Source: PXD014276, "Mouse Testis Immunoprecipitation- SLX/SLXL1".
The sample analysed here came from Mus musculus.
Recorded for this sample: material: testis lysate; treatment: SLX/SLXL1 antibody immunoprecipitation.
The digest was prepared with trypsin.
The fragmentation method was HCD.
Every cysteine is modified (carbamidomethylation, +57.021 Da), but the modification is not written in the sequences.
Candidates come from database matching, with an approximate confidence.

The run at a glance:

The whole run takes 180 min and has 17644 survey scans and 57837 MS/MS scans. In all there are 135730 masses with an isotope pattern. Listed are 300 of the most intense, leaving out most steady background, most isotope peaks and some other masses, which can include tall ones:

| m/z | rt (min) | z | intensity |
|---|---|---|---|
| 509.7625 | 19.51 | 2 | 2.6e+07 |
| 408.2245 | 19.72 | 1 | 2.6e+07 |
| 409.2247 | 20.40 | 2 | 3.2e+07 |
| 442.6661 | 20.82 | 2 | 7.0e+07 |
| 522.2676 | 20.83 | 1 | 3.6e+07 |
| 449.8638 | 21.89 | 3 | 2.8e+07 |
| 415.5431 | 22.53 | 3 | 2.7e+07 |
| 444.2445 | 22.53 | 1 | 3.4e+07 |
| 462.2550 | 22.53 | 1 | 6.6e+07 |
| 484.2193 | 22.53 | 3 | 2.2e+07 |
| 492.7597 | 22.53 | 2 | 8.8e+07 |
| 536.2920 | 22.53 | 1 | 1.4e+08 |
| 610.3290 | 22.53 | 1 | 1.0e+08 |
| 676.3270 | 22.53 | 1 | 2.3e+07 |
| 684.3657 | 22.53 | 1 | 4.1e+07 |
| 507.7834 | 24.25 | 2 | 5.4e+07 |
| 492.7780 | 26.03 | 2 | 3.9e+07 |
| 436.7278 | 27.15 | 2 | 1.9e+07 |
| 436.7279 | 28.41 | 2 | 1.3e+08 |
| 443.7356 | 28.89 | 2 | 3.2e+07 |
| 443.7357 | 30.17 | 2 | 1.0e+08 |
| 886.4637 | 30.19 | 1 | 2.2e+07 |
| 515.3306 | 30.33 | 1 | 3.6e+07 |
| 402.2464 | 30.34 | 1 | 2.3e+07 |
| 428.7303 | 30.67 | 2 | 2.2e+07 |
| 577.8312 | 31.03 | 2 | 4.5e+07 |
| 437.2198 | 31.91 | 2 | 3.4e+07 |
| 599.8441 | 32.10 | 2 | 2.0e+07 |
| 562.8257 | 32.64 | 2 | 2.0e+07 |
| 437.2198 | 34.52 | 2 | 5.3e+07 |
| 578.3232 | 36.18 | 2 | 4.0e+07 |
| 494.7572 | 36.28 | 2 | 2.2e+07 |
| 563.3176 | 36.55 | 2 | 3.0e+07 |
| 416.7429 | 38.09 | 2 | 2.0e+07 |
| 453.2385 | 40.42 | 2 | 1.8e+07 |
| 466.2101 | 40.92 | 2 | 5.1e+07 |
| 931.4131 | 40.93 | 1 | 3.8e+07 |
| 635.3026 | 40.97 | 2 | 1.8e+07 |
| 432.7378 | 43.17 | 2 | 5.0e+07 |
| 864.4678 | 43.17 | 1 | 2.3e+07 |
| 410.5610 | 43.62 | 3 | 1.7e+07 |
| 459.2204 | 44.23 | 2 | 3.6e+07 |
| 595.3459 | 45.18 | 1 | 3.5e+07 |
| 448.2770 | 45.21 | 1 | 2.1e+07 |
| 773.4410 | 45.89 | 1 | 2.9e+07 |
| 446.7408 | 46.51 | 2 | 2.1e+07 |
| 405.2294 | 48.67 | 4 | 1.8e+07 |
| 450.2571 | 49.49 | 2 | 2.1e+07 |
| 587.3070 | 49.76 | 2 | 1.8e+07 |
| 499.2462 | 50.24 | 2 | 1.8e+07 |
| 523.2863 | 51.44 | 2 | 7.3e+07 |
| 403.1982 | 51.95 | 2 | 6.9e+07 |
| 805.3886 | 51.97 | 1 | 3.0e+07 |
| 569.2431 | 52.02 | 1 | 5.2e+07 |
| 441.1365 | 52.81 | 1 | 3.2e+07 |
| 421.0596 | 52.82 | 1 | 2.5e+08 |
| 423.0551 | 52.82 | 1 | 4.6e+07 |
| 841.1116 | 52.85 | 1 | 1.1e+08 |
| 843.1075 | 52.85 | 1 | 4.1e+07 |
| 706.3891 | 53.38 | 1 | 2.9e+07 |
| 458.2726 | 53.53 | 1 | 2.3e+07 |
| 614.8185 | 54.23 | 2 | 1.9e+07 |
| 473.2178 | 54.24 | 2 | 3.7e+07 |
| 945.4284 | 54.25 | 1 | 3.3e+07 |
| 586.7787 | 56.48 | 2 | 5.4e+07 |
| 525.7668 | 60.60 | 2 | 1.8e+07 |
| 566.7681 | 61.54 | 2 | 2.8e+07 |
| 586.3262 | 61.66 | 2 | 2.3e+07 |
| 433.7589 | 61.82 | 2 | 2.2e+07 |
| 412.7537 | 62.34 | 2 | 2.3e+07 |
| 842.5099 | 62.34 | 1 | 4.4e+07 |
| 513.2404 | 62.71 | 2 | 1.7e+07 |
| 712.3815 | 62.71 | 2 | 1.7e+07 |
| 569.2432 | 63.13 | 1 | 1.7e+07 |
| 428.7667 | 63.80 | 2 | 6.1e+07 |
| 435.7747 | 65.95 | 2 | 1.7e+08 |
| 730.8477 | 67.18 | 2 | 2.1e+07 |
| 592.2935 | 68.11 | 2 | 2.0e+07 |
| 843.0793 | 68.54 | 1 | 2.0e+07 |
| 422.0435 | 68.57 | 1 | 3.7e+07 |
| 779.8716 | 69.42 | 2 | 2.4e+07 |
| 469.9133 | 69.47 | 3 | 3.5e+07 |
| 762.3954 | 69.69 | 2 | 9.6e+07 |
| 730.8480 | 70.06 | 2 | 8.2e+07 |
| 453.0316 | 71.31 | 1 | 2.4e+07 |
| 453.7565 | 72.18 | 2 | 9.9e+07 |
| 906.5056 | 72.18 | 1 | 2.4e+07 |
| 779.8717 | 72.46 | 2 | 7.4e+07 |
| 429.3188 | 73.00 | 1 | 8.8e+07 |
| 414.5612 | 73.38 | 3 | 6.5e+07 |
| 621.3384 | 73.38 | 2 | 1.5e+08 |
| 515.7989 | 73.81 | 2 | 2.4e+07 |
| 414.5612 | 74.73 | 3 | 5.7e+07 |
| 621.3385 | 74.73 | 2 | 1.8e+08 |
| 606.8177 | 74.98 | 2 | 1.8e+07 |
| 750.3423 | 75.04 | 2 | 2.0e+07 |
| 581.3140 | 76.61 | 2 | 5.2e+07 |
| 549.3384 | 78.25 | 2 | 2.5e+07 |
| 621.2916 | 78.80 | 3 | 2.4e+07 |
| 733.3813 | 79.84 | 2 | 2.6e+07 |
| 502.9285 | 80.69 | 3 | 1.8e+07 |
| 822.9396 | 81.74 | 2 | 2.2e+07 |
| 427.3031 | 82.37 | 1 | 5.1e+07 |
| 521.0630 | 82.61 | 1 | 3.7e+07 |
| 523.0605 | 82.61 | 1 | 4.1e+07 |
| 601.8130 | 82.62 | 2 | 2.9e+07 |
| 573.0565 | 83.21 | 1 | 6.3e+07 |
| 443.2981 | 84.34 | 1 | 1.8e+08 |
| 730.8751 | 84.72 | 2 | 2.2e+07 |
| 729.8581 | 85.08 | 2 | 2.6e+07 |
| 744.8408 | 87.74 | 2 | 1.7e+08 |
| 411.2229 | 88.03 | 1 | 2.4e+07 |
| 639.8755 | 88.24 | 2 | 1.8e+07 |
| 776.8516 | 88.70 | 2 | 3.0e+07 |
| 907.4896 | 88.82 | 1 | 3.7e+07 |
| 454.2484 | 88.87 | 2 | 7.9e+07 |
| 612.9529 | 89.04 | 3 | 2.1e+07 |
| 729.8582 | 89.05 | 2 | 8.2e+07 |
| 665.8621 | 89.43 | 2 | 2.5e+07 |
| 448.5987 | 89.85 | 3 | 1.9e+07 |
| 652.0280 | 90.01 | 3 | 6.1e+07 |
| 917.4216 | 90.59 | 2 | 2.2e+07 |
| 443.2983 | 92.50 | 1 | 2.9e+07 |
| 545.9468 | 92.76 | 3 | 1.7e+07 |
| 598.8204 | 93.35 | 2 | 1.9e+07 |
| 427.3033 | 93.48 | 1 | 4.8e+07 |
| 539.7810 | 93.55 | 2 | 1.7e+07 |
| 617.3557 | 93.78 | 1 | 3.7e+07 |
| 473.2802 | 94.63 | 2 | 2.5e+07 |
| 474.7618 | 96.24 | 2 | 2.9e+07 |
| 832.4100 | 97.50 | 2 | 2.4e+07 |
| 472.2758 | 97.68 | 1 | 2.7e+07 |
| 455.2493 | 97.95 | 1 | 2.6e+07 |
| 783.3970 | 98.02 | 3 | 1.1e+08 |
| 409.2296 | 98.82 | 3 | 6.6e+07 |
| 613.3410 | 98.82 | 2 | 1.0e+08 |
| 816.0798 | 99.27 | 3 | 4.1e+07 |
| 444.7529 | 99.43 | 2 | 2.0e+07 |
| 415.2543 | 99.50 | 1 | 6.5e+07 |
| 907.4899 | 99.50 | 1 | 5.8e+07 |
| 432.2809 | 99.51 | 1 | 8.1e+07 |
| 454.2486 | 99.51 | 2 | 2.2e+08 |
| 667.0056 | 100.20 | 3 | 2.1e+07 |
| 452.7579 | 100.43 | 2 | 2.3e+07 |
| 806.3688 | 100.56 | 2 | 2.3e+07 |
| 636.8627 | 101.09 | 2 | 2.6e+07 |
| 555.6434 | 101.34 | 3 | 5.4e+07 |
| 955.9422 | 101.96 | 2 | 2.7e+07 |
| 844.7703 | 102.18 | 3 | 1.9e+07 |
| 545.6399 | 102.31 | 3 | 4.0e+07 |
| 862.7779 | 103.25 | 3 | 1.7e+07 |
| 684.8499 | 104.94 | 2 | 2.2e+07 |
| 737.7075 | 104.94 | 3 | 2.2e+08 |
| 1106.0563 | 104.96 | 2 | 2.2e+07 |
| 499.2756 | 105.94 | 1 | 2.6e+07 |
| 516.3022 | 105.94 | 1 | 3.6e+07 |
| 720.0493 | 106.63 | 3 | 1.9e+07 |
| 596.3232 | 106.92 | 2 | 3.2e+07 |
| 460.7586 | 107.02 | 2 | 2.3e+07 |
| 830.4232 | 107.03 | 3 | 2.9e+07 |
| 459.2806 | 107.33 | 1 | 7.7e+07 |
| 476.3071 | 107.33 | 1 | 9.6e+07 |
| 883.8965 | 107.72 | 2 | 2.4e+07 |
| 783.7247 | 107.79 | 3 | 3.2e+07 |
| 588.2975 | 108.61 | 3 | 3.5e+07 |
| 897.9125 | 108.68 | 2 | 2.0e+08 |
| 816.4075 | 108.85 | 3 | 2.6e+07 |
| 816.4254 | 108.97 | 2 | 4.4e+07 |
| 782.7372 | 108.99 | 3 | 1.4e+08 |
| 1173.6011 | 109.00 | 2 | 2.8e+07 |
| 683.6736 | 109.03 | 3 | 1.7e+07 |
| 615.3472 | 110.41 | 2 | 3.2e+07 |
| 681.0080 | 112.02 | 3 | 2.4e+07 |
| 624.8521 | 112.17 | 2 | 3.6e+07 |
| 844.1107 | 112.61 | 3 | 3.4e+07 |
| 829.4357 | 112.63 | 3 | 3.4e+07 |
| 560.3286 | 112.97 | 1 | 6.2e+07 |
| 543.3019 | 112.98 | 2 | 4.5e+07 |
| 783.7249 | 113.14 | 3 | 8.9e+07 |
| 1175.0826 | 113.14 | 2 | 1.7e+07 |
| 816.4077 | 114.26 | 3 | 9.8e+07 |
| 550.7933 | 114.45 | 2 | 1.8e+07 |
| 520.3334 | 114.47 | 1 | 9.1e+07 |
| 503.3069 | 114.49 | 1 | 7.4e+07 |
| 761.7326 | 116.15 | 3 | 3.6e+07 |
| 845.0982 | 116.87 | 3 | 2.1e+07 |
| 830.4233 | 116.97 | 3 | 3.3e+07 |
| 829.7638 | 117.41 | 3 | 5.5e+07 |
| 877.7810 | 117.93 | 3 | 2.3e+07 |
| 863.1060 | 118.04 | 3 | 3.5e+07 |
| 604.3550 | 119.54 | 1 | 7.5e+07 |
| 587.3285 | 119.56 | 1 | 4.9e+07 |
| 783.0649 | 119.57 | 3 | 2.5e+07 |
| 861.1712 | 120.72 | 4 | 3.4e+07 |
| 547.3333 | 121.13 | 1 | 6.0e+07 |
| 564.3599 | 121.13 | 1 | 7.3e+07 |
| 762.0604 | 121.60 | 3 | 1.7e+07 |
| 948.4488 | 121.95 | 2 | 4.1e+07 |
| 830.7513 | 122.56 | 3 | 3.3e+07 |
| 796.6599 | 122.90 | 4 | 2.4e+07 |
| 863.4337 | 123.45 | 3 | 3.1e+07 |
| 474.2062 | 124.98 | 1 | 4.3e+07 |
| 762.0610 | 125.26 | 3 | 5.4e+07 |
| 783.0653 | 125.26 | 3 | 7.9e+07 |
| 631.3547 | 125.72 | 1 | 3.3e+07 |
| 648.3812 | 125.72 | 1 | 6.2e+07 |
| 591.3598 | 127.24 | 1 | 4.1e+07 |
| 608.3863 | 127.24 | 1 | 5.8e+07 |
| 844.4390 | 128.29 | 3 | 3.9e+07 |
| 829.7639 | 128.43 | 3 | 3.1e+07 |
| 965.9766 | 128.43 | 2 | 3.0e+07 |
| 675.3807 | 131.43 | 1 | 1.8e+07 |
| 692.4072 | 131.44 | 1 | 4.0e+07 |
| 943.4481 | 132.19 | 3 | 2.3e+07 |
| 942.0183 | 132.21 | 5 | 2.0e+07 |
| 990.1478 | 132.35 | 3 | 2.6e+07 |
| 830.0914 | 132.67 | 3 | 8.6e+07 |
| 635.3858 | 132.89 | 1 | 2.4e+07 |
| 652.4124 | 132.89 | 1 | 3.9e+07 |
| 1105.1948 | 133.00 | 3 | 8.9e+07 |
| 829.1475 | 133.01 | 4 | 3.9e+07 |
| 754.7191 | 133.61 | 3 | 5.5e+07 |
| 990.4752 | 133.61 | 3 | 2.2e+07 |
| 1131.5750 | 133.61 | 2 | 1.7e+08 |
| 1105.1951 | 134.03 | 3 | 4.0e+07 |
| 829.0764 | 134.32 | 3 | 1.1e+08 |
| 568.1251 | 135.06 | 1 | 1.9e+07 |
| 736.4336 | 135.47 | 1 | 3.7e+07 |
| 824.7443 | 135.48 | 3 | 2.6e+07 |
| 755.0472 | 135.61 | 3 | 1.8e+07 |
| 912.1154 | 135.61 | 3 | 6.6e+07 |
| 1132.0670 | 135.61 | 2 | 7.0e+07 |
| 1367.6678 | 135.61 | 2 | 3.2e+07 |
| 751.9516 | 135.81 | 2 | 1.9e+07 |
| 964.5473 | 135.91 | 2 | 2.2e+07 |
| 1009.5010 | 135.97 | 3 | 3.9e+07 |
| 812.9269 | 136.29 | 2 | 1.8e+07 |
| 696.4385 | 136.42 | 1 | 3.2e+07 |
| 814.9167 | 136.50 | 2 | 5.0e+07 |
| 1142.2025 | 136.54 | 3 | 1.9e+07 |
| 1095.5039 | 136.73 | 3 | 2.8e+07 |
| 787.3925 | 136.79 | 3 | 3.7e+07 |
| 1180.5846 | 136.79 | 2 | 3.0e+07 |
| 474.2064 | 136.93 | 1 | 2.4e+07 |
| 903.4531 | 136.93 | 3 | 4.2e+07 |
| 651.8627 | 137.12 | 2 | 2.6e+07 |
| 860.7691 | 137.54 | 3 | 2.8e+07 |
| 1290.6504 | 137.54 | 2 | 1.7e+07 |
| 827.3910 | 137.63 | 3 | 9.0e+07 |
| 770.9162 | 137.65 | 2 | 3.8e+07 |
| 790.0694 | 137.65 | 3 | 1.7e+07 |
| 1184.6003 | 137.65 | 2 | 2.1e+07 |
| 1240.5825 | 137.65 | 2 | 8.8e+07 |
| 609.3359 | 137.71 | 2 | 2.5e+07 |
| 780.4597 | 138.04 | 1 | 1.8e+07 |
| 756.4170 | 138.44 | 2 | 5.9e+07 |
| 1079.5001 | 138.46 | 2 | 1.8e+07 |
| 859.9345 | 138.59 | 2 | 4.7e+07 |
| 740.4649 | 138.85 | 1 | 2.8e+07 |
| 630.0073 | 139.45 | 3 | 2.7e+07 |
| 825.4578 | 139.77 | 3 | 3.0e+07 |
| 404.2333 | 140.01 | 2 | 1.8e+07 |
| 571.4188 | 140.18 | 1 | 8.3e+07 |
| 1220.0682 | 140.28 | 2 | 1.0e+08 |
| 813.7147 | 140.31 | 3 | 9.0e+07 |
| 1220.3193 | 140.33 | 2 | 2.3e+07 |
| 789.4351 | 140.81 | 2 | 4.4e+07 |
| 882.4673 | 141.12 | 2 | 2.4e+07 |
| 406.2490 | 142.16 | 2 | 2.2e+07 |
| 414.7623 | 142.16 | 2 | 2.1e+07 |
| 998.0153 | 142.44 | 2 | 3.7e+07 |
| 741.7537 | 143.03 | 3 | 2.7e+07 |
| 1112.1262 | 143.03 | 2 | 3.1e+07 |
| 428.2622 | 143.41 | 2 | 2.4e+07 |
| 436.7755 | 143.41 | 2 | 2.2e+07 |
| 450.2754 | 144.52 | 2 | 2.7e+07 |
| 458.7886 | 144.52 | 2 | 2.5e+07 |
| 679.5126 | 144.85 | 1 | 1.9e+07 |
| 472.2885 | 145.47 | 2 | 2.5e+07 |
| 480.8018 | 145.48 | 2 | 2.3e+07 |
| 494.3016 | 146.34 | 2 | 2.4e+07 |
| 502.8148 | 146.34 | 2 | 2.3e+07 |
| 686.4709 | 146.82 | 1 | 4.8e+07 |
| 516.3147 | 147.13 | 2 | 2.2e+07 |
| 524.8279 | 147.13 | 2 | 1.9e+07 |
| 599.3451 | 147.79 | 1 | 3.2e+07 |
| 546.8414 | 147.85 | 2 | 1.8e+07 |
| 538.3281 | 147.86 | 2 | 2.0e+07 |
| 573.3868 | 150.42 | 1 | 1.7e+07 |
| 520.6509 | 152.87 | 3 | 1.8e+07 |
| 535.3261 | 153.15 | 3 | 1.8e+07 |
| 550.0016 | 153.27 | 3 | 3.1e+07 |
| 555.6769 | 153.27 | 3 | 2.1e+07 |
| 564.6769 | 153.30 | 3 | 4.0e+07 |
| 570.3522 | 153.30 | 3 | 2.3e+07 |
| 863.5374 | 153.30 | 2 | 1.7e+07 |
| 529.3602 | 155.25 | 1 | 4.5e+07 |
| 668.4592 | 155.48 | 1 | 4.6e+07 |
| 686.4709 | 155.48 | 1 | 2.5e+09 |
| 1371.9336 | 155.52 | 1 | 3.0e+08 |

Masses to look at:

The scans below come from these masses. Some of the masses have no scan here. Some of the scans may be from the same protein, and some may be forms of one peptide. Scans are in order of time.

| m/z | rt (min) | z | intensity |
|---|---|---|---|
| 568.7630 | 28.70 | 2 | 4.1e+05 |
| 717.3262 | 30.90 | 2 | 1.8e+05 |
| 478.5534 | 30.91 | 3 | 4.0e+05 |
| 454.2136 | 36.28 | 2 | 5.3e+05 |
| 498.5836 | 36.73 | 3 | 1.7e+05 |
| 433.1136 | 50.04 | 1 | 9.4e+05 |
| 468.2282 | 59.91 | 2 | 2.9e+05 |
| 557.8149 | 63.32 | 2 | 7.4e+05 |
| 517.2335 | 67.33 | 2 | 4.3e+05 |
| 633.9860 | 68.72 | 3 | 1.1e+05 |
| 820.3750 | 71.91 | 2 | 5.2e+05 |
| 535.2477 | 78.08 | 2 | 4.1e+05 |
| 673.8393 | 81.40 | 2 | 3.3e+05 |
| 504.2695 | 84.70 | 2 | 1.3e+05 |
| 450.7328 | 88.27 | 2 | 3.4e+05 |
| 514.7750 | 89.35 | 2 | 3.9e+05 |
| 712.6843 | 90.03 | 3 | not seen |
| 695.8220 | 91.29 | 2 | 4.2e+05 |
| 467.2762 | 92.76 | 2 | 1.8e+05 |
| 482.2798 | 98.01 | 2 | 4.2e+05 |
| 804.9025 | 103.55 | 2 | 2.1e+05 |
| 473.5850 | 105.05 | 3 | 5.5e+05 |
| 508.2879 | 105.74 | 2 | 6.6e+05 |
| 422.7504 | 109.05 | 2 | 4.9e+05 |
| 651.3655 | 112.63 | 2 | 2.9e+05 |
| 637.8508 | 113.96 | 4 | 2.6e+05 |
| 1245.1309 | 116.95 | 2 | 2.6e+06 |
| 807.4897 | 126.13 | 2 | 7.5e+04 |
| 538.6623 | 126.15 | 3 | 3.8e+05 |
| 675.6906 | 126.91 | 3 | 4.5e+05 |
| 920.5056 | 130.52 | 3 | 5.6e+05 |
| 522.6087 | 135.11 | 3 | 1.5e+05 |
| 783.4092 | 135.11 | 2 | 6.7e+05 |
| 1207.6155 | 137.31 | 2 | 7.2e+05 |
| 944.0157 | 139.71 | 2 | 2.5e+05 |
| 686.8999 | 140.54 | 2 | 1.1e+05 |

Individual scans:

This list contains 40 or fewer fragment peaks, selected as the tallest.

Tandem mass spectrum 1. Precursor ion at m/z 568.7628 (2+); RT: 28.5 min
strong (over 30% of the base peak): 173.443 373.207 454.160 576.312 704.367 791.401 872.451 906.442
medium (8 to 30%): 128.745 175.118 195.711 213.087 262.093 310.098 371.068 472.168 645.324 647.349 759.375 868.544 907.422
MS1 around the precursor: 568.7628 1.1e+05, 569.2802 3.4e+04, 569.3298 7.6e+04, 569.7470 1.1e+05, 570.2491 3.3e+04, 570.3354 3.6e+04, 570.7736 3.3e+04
Fragment assignments:
ion	m/z
y1	175.118
y6	576.312
y7	647.349
y8	704.367
y9	791.401
y10	906.442
b2-H2O	213.087
b5-H2O	472.168
Suggested sequence: ETDSGAGTGVSR, 99%

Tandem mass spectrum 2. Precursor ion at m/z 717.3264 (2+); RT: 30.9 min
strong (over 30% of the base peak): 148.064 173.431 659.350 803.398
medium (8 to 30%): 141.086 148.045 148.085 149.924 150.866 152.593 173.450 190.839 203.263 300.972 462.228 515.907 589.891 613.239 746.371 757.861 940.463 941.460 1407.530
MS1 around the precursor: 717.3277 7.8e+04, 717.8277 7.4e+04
Fragment assignments:
ion	m/z
y6	659.350
y7	746.371
y8	803.398
y9	940.463
y9-NH3++	462.228
b6-H2O	613.239
Suggested sequence: SMSSTHGSPSVNSR, 90%

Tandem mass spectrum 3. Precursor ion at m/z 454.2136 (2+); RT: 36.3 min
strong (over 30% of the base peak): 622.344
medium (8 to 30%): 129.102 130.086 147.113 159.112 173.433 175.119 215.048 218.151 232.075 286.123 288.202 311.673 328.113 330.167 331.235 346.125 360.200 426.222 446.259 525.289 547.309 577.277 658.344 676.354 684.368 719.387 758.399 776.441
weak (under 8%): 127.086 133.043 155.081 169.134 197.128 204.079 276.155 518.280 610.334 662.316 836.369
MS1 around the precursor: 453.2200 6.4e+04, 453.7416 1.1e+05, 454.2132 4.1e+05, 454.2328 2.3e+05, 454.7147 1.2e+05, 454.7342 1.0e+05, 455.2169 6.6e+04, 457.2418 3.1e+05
Fragment assignments:
ion	m/z
y1	147.113
y2	218.151
y3	331.235
y4	446.259
y5	547.309
y6	676.354
b2	232.075
y1-H2O	129.102
y1-NH3	130.086
y6-H2O	658.344
y6-NH3++	330.167
a2	204.079
int ETD-H2O	328.113
int ETD	346.125
immonium C(cam)	133.043
Suggested sequence: ACETDLAK, 99%
Further peaks fit a co-eluting peptide: MGPPVGGHR (2+), giving y1 175.119, b3 286.123, y4 426.222, y5 525.289, y6 622.344

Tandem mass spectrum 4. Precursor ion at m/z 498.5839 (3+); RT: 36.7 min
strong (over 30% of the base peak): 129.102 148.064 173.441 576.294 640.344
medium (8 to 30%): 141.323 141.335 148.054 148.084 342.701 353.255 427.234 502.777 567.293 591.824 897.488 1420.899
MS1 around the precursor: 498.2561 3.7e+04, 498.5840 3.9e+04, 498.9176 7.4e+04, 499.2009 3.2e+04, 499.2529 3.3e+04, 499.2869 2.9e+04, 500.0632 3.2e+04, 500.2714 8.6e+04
Fragment assignments:
ion	m/z
y8	897.488
y10++	591.824
y11++	640.344
y1-H2O	129.102
Suggested sequence: [Acetyl]-GDPERPEAARPEK, 90%

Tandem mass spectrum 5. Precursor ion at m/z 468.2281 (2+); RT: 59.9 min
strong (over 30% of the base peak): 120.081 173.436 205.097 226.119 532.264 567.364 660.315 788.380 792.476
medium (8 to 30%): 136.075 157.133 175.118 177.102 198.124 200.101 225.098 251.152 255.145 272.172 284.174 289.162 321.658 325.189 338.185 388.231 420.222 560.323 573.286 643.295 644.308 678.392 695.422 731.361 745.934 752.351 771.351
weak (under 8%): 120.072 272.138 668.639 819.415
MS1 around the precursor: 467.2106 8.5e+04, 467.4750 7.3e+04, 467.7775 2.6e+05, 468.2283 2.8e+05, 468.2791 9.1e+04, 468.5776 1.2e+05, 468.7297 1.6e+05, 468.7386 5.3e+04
Fragment assignments:
ion	m/z
y1	175.118
y2	289.162
y4	532.264
y5	660.315
y6	731.361
y7	788.380
b2	205.097
y2-NH3	272.138
y5-NH3	643.295
y7-NH3	771.351
a2	177.102
int AQ	200.101
immonium F	120.081
Suggested sequence: FGAQGWNR, 99%

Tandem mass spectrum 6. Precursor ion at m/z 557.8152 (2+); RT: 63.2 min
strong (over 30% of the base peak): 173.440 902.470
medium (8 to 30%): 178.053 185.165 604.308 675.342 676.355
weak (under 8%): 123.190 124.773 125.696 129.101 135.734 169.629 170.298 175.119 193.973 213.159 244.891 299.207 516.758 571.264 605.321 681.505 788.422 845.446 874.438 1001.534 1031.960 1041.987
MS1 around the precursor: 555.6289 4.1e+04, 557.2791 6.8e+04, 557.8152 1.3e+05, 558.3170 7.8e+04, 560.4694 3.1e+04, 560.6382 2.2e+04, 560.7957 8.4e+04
Fragment assignments:
ion	m/z
y1	175.119
y5	604.308
y6	675.342
y7	788.422
y8	845.446
y9	902.470
y10	1001.534
b2	213.159
a2	185.165
Suggested sequence: LVGGLASENVR, 99%

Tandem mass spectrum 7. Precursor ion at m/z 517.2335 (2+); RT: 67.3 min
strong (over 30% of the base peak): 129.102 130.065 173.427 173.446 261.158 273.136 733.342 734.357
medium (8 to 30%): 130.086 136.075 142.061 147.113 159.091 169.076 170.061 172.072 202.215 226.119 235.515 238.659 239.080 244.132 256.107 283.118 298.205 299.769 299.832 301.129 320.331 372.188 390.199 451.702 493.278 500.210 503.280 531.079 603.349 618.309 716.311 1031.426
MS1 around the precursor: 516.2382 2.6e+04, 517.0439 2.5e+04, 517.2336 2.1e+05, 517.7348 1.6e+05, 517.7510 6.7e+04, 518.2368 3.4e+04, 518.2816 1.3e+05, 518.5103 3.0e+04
Fragment assignments:
ion	m/z
y1	147.113
y2	261.158
y3	390.199
y4	503.280
y5	618.309
y6	733.342
b2	301.129
y1-H2O	129.102
y1-NH3	130.086
y2-NH3	244.132
y3-H2O	372.188
y6-NH3	716.311
y7-NH3++	451.702
b2-H2O	283.118
a2	273.136
immonium W	159.091
Suggested sequence: NWDDIENK, 99%

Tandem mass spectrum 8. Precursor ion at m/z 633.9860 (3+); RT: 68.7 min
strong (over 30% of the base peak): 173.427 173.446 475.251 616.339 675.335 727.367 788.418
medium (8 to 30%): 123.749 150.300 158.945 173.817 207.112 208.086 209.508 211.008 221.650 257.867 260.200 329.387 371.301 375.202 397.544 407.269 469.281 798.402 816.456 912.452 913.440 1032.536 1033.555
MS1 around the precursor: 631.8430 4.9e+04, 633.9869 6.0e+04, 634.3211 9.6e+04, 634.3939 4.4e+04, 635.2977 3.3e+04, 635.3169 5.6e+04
Fragment assignments:
ion	m/z
y4	475.251
y6	675.335
y7	788.418
b4	469.281
b6	727.367
b7	798.402
b8	912.452
Suggested sequence: RQALEEANAELAEAQEK, 90%

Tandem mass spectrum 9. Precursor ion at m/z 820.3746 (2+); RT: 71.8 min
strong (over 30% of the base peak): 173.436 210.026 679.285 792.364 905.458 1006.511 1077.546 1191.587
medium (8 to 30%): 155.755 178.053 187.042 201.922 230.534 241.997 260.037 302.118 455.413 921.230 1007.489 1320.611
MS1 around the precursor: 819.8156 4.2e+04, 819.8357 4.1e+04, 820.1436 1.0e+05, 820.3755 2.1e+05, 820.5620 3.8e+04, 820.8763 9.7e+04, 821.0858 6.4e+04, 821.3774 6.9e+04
Fragment assignments:
ion	m/z
y5	679.285
y6	792.364
y7	905.458
y8	1006.511
y9	1077.546
y10	1191.587
y11	1320.611
b3-H2O	302.118
Suggested sequence: MSTENATILCNTER, 99%

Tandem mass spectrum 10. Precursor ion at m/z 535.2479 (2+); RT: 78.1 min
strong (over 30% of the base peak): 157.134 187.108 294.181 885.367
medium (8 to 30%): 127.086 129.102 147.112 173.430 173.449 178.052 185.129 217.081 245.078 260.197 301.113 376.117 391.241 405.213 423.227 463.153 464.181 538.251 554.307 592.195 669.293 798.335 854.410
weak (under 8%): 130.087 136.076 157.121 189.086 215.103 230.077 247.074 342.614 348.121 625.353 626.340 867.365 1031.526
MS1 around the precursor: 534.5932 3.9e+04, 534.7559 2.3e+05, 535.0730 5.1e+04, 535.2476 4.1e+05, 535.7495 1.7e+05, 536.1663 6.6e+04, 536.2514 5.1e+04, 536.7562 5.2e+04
Fragment assignments:
ion	m/z
y1	147.112
y2	294.181
y3	423.227
y4	538.251
y5	669.293
y6	798.335
y7	885.367
b2	185.129
y1-H2O	129.102
y1-NH3	130.087
y3-H2O	405.213
y7-H2O	867.365
a2	157.134
int SE-CO	189.086
int SE	217.081
int DE	245.078
int MD	247.074
int SEM	348.121
int EMD	376.117
int SEMD	463.153
Suggested sequence: ALSEMDEFK, 99%

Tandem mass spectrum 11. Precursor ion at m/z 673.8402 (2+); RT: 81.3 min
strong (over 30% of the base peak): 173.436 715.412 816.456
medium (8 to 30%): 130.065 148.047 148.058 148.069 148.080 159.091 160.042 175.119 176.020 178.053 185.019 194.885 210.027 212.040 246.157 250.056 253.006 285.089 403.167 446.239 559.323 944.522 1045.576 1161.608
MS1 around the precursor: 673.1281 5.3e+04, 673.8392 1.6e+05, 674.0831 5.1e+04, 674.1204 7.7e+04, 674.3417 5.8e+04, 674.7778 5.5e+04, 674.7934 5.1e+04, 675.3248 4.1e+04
Fragment assignments:
ion	m/z
y1	175.119
y2	246.157
y4	446.239
y5	559.323
y7	715.412
y8	816.456
y9	944.522
y10	1045.576
b3	403.167
immonium W	159.091
Suggested sequence: WDTQTGVIAEAR, 99%

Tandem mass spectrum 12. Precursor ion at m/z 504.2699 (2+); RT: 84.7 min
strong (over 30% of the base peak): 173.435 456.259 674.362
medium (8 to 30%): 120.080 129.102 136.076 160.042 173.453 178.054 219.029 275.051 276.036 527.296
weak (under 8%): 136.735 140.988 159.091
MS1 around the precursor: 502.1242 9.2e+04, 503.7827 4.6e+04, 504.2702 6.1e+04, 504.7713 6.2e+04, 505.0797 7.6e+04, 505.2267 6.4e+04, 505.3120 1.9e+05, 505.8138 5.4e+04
Fragment assignments:
ion	m/z
y4	456.259
y5	527.296
y6	674.362
immonium F	120.080
immonium Y	136.076
Suggested sequence: YGIFAPPSR, 90%

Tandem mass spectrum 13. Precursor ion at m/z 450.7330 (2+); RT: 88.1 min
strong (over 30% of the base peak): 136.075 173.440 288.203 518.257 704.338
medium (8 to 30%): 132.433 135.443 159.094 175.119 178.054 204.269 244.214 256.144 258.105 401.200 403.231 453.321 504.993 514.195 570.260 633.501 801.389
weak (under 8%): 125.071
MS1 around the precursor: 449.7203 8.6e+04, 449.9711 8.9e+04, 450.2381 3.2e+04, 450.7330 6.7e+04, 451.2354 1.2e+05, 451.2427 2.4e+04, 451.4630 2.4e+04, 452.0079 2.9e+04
Fragment assignments:
ion	m/z
y1	175.119
y2	288.203
y3	403.231
y4	518.257
y5	704.338
y6	801.389
y6++	401.200
int PWDD	514.195
immonium W	159.094
Suggested sequence: VPWDDLR, 99%

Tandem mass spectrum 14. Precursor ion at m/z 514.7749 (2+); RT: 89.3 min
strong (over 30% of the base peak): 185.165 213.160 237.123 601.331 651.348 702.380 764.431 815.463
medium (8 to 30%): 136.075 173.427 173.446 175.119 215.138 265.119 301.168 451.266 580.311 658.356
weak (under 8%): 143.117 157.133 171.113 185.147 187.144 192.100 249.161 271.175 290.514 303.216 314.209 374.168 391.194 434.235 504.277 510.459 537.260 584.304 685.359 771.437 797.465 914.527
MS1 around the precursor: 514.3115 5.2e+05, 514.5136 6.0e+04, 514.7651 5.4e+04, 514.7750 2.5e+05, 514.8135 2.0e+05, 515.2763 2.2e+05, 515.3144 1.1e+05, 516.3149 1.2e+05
Fragment assignments:
ion	m/z
y1	175.119
y3	451.266
y4	580.311
y5	651.348
y6	764.431
b2	265.119
y2-NH3	271.175
a2	237.123
immonium Y	136.075
Suggested sequence: TYLAEYIR, 99%
Further peaks fit a co-eluting peptide: LVITPLTDR (2+), giving b2 213.160, y3 391.194, y4 504.277, y5 601.331, y6 702.380, y7 815.463, y8 914.527

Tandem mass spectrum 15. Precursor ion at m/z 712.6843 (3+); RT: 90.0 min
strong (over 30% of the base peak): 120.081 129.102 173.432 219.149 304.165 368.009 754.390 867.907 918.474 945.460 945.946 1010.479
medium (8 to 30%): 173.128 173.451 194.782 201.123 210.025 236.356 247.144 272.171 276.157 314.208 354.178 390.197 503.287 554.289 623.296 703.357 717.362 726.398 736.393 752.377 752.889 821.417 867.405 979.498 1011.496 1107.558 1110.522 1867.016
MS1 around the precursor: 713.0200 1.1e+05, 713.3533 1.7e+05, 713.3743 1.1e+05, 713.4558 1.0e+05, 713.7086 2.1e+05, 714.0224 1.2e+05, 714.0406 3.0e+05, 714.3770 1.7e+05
Fragment assignments:
ion	m/z
y2	276.157
y3	390.197
y4	503.287
y12++	752.377
y14++	867.405
y16++	945.460
b2	247.144
b3	304.165
y1-H2O	129.102
y17-NH3++	1010.479
a2	219.149
immonium F	120.081
Suggested sequence: VFGVDDNQDYNRPIINEK, 90%
Further peaks fit a co-eluting peptide: FSHPTALPQQLPSQQLMSK (3+), giving b7 754.390, y7 821.417, y8 918.474, b9 979.498, b10 1107.558

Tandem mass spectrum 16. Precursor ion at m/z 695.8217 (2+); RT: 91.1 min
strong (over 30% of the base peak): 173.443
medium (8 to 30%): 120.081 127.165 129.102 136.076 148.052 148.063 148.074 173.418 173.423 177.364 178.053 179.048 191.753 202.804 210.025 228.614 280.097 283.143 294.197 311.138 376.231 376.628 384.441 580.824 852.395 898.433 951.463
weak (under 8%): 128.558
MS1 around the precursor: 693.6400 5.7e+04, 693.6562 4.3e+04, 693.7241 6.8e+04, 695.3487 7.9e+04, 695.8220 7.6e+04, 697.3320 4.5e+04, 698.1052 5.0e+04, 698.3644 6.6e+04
Fragment assignments:
ion	m/z
y7	852.395
y8	951.463
b2	311.138
y1-H2O	129.102
a2	283.143
immonium F	120.081
immonium Y	136.076
Suggested sequence: FYEVYCDVAPK, 90%

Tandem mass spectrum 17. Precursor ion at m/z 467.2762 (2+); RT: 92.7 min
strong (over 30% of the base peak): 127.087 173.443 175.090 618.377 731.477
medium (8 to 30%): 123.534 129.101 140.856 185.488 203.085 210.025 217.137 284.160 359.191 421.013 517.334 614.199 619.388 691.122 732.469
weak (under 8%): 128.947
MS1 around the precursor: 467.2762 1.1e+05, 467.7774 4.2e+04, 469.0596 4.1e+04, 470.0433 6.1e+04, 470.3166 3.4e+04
Fragment assignments:
ion	m/z
y5	517.334
y6	618.377
y7	731.477
b2	203.085
y1-H2O	129.101
a2	175.090
int TSLG	359.191
Suggested sequence: AMLTSLGLK, 90%

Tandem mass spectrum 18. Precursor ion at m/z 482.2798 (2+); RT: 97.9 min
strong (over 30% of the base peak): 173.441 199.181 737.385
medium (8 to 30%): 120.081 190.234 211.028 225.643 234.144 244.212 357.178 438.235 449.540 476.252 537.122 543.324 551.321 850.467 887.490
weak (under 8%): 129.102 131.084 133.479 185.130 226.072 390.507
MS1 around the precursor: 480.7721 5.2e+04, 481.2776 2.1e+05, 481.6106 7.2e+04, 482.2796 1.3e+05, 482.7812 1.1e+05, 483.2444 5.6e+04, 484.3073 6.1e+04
Fragment assignments:
ion	m/z
y2	234.144
y4	438.235
y5	551.321
y7	737.385
y8	850.467
y1-H2O	129.102
a2	199.181
int GELG	357.178
immonium F	120.081
Suggested sequence: LLGELGFSK, 99%

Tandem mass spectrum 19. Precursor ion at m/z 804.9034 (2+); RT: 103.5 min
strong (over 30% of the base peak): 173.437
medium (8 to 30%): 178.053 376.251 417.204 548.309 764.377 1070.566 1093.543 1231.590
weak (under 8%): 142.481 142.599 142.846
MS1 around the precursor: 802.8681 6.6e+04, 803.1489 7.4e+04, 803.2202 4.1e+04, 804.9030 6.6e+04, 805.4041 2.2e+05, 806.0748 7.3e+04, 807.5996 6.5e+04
Fragment assignments:
ion	m/z
y5	548.309
y7	764.377
y10	1093.543
y4-H2O	417.204
Suggested sequence: LSDSLDTLSEISSNK, 60%

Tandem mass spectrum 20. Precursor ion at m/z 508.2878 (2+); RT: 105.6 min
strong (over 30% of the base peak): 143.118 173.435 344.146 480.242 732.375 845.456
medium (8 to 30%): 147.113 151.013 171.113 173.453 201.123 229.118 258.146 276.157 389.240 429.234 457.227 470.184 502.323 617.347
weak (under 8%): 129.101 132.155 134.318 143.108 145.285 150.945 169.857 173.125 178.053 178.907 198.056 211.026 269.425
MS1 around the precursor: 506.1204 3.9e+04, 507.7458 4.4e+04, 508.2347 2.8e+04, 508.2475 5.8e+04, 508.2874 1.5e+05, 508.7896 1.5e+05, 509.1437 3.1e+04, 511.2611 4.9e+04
Fragment assignments:
ion	m/z
y1	147.113
y2	276.157
y3	389.240
y4	502.323
y5	617.347
y6	732.375
y7	845.456
b2	171.113
y1-H2O	129.101
y2-H2O	258.146
a2	143.118
int LD-CO	201.123
int LD	229.118
int LDD	344.146
int LDDI	457.227
Suggested sequence: AVLDDILEK, 99%

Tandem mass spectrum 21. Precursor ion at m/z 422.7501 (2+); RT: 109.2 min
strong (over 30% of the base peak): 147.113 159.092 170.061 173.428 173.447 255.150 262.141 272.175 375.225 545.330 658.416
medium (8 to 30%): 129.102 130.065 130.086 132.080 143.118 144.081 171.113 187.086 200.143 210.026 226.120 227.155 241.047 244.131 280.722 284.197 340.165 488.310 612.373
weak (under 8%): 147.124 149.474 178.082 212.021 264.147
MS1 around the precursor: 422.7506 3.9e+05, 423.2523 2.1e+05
Fragment assignments:
ion	m/z
y1	147.113
y2	262.141
y3	375.225
y4	488.310
y5	545.330
y6	658.416
y1-H2O	129.102
y1-NH3	130.086
y2-H2O	244.131
a2	272.175
int LG-CO	143.118
int LG	171.113
int LGI	284.197
immonium W	159.092
Suggested sequence: WLGILDK, 99%

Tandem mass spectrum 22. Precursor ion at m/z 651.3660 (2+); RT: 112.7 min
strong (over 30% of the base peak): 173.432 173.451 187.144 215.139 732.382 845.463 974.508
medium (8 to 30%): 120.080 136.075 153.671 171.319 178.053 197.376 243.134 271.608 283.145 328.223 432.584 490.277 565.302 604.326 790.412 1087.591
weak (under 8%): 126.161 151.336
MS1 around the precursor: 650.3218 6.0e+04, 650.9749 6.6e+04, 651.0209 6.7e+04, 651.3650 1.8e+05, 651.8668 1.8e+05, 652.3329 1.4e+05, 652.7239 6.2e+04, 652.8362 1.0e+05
Fragment assignments:
ion	m/z
y4	490.277
y5	604.326
y7	732.382
y8	845.463
y9	974.508
y10	1087.591
b2	215.139
b3	328.223
a2	187.144
int LE	243.134
immonium F	120.080
Suggested sequence: TLLELGANPAFR, 99%

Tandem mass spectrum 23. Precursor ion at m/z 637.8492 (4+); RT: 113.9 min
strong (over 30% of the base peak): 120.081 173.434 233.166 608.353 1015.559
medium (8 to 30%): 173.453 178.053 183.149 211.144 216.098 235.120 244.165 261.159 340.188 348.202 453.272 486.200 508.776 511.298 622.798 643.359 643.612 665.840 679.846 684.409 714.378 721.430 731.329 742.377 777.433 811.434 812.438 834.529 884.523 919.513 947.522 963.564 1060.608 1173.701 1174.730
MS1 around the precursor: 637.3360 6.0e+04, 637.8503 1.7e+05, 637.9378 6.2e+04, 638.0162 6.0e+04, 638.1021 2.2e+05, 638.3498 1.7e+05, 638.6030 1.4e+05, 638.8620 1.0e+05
Fragment assignments:
ion	m/z
y2	261.159
y4	511.298
y5	608.353
y6	721.430
y7	834.529
y8	963.564
y10	1173.701
b7-H2O	731.329
b12-H2O++	622.798
b13-NH3++	679.846
int PIE	340.188
int IPH	348.202
int IPIE	453.272
immonium F	120.081
Suggested sequence: QGSFTIDKPSSNIPIELIPHINK, 90%

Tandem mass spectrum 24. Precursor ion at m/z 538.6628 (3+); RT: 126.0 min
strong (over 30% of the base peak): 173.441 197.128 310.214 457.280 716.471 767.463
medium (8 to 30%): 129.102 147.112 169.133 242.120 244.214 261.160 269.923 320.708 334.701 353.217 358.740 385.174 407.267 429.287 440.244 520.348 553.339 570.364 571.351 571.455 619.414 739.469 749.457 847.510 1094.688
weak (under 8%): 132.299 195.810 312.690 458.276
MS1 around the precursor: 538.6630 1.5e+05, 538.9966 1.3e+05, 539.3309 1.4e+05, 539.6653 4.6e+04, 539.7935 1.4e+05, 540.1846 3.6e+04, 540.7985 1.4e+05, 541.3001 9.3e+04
Fragment assignments:
ion	m/z
y1	147.112
y3	407.267
y4	520.348
y5	619.414
y5++	310.214
y6	716.471
y6++	358.740
y7	847.510
b5	571.351
b6++	334.701
b7	767.463
y1-H2O	129.102
b5-H2O	553.339
b7-H2O	749.457
a7	739.469
int PV-CO	169.133
int PV	197.128
int IF	261.160
int PVIF	457.280
int PVIFI	570.364
Suggested sequence: LKDLTPVMPVIFIK, 99%

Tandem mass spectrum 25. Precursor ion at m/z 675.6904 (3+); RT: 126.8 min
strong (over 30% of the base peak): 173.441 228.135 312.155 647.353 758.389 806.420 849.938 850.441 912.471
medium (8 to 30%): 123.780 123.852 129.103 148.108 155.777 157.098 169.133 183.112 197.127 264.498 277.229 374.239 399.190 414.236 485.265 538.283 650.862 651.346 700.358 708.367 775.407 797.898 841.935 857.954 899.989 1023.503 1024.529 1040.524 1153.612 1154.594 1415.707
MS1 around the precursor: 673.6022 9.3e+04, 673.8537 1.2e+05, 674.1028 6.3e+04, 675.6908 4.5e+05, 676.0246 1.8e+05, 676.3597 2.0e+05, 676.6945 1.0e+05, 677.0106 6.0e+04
Fragment assignments:
ion	m/z
y4	374.239
y6	647.353
y7	775.407
y8	912.471
y9	1040.524
y10	1153.612
y12	1415.707
y12++	708.367
y14++	806.420
y15++	849.938
b3	228.135
b5	414.236
y1-H2O	129.103
y7-NH3	758.389
y9-NH3	1023.503
y14-NH3++	797.898
int GV	157.098
int PV-CO	169.133
int PV	197.127
int PVD	312.155
int SPVD	399.190
y15++ iso1	850.441
Suggested sequence: AGVVSPVDFLQHQSWGGIK, 99%

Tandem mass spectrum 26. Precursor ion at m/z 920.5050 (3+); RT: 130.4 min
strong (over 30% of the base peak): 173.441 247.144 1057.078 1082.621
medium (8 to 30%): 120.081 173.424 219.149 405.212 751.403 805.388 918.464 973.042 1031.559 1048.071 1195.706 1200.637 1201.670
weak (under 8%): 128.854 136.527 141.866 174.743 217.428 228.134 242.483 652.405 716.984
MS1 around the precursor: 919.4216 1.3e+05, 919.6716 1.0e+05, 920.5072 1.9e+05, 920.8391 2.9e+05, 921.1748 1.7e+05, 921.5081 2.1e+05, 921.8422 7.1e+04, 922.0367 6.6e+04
Fragment assignments:
ion	m/z
y10	1082.621
y11	1195.706
y18++	973.042
y20++	1057.078
y23++	1200.637
b2	247.144
a2	219.149
immonium F	120.081
Suggested sequence: VFISAEPAPTAETHIIPQGILENAIK, 60%

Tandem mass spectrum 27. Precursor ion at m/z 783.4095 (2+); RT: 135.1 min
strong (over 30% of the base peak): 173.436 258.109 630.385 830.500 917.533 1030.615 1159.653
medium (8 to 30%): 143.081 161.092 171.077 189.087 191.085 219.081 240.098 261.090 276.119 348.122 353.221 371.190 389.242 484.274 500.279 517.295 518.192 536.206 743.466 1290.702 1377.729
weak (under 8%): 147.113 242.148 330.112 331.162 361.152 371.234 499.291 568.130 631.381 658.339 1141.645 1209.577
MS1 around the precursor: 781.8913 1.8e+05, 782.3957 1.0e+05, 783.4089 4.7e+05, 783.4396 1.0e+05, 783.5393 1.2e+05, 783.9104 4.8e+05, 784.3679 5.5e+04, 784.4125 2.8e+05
Fragment assignments:
ion	m/z
y1	147.113
y3	389.242
y4	517.295
y5	630.385
y6	743.466
y7	830.500
y8	917.533
y9	1030.615
y10	1159.653
y11	1290.702
y12	1377.729
b2	189.087
b3	276.119
b5	536.206
y3-H2O	371.234
y4-H2O	499.291
y4-NH3	500.279
y10-H2O	1141.645
b2-H2O	171.077
b3-H2O	258.109
b5-H2O	518.192
a2	161.092
int SM-CO	191.085
int SM	219.081
int LQ	242.148
int ME	261.090
int SME-H2O	330.112
int SME	348.122
int LQE	371.190
int ILQE	484.274
Suggested sequence: TSSMEISSILQELK, 99%

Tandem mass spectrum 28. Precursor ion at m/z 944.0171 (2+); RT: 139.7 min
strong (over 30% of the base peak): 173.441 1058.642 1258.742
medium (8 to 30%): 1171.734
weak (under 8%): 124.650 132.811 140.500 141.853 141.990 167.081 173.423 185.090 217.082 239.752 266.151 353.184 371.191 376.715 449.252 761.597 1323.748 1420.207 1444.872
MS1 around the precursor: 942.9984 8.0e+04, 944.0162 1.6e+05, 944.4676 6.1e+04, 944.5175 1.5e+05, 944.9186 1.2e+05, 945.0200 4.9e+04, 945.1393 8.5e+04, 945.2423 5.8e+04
Fragment assignments:
ion	m/z
y9	1058.642
y10	1171.734
y11	1258.742
y13	1444.872
b2	217.082
Suggested sequence: SEEPSVSLPFLQTALLR, 90%

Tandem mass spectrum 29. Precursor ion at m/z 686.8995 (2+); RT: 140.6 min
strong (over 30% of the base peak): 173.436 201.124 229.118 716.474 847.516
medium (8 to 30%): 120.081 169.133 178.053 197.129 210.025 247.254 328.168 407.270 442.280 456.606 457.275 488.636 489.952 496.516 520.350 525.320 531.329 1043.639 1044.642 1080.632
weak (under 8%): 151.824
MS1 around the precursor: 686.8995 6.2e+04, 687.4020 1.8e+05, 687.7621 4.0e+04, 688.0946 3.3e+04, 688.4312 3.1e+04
Against scan 24, the neutral mass is about 241.18 Da lighter. Shared peaks include that scan's y3, y4, y6 and y7.
Fragment assignments:
ion	m/z
y3	407.270
y4	520.350
y6	716.474
y7	847.516
y9	1043.639
b2	229.118
a2	201.124
int PV-CO	169.133
int PV	197.129
int PVM	328.168
immonium F	120.081
Suggested sequence: DLTPVMPVIFIK, 99%

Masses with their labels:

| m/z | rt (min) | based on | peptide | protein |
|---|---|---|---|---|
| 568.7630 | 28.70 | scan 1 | ETDSGAGTGVSR | Dnah17 |
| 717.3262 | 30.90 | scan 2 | SMSSTHGSPSVNSR | Cep170 |
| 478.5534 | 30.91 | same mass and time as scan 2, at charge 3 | SMSSTHGSPSVNSR | Cep170 |
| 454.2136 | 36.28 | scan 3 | ACETDLAK | Dnah17 |
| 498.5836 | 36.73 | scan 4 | [Acetyl]-GDPERPEAARPEK | Rrm2b |
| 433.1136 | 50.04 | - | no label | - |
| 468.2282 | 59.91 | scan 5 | FGAQGWNR | Dnah17 |
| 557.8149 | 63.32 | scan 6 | LVGGLASENVR | Dnah17 |
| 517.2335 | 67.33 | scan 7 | NWDDIENK | Cep170 |
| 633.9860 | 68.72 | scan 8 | RQALEEANAELAEAQEK | Dnah17 |
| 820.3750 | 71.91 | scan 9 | MSTENATILCNTER | Dnah17 |
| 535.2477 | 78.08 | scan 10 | ALSEMDEFK | Dnah17 |
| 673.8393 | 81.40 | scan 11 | WDTQTGVIAEAR | Dnah17 |
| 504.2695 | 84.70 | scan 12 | YGIFAPPSR | Clip4 |
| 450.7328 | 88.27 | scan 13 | VPWDDLR | Dnah17 |
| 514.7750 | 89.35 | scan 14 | TYLAEYIR | Dnah17 |
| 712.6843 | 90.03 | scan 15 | VFGVDDNQDYNRPIINEK | Cep170 |
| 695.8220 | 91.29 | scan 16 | FYEVYCDVAPK | Dnah17 |
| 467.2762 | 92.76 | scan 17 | AMLTSLGLK | Clip4 |
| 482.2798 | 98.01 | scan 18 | LLGELGFSK | Rrm2b |
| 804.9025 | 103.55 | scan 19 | LSDSLDTLSEISSNK (uncertain) | Clip4, if the peptide is right |
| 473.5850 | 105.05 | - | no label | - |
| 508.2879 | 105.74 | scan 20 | AVLDDILEK | Dnah17 |
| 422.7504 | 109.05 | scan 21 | WLGILDK | Dnah17 |
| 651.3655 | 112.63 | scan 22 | TLLELGANPAFR | Clip4 |
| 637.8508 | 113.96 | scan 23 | QGSFTIDKPSSNIPIELIPHINK | Cep170 |
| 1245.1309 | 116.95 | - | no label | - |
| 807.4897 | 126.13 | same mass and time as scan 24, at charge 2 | LKDLTPVMPVIFIK | Dnah17 |
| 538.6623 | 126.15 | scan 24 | LKDLTPVMPVIFIK | Dnah17 |
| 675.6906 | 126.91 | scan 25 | AGVVSPVDFLQHQSWGGIK | Dnah17 |
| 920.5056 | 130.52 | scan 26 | VFISAEPAPTAETHIIPQGILENAIK (uncertain) | Dnah17, if the peptide is right |
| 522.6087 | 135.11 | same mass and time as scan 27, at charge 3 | TSSMEISSILQELK | Cep170 |
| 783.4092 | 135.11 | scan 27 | TSSMEISSILQELK | Cep170 |
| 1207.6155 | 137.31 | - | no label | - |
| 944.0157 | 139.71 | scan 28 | SEEPSVSLPFLQTALLR | Cep170 |
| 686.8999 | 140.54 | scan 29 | DLTPVMPVIFIK | Dnah17 |

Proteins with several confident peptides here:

- Scans 1, 3, 5, 6, 8, 9, 10, 11, 13, 14, 16, 20, 21, 24, 25 and 29: 16 peptides of Dynein axonemal heavy chain 17 (Dnah17, Q69Z23). These scans cover residues 3105-3112, 3235-3262, 3311-3321, 3408-3421, 3744-3771, 3934-3940, 4034-4041, 4067-4073, 4096-4103, 4173-4184, 4218-4226 and 4403-4428 of its 4481 residues. Scan 26 may belong here too.
- Scans 2, 7, 15, 23, 27 and 28: 6 peptides of Centrosomal protein of 170 kDa (Cep170, Q6A065). These scans cover residues 443-459, 520-537, 827-849, 1206-1219, 1449-1456 and 1468-1481 of its 1588 residues.
- Scans 4 and 18: 2 peptides of Ribonucleoside-diphosphate reductase subunit M2 B (Rrm2b, Q6PEE3). These scans cover residues 2-14 and 293-301 of its 351 residues.
- Scans 12, 17 and 22: 3 peptides of CAP-Gly domain-containing linker protein 4 (Clip4, Q8CI96). These scans cover residues 205-216, 276-284 and 541-549 of its 704 residues. Scan 19 may belong here too.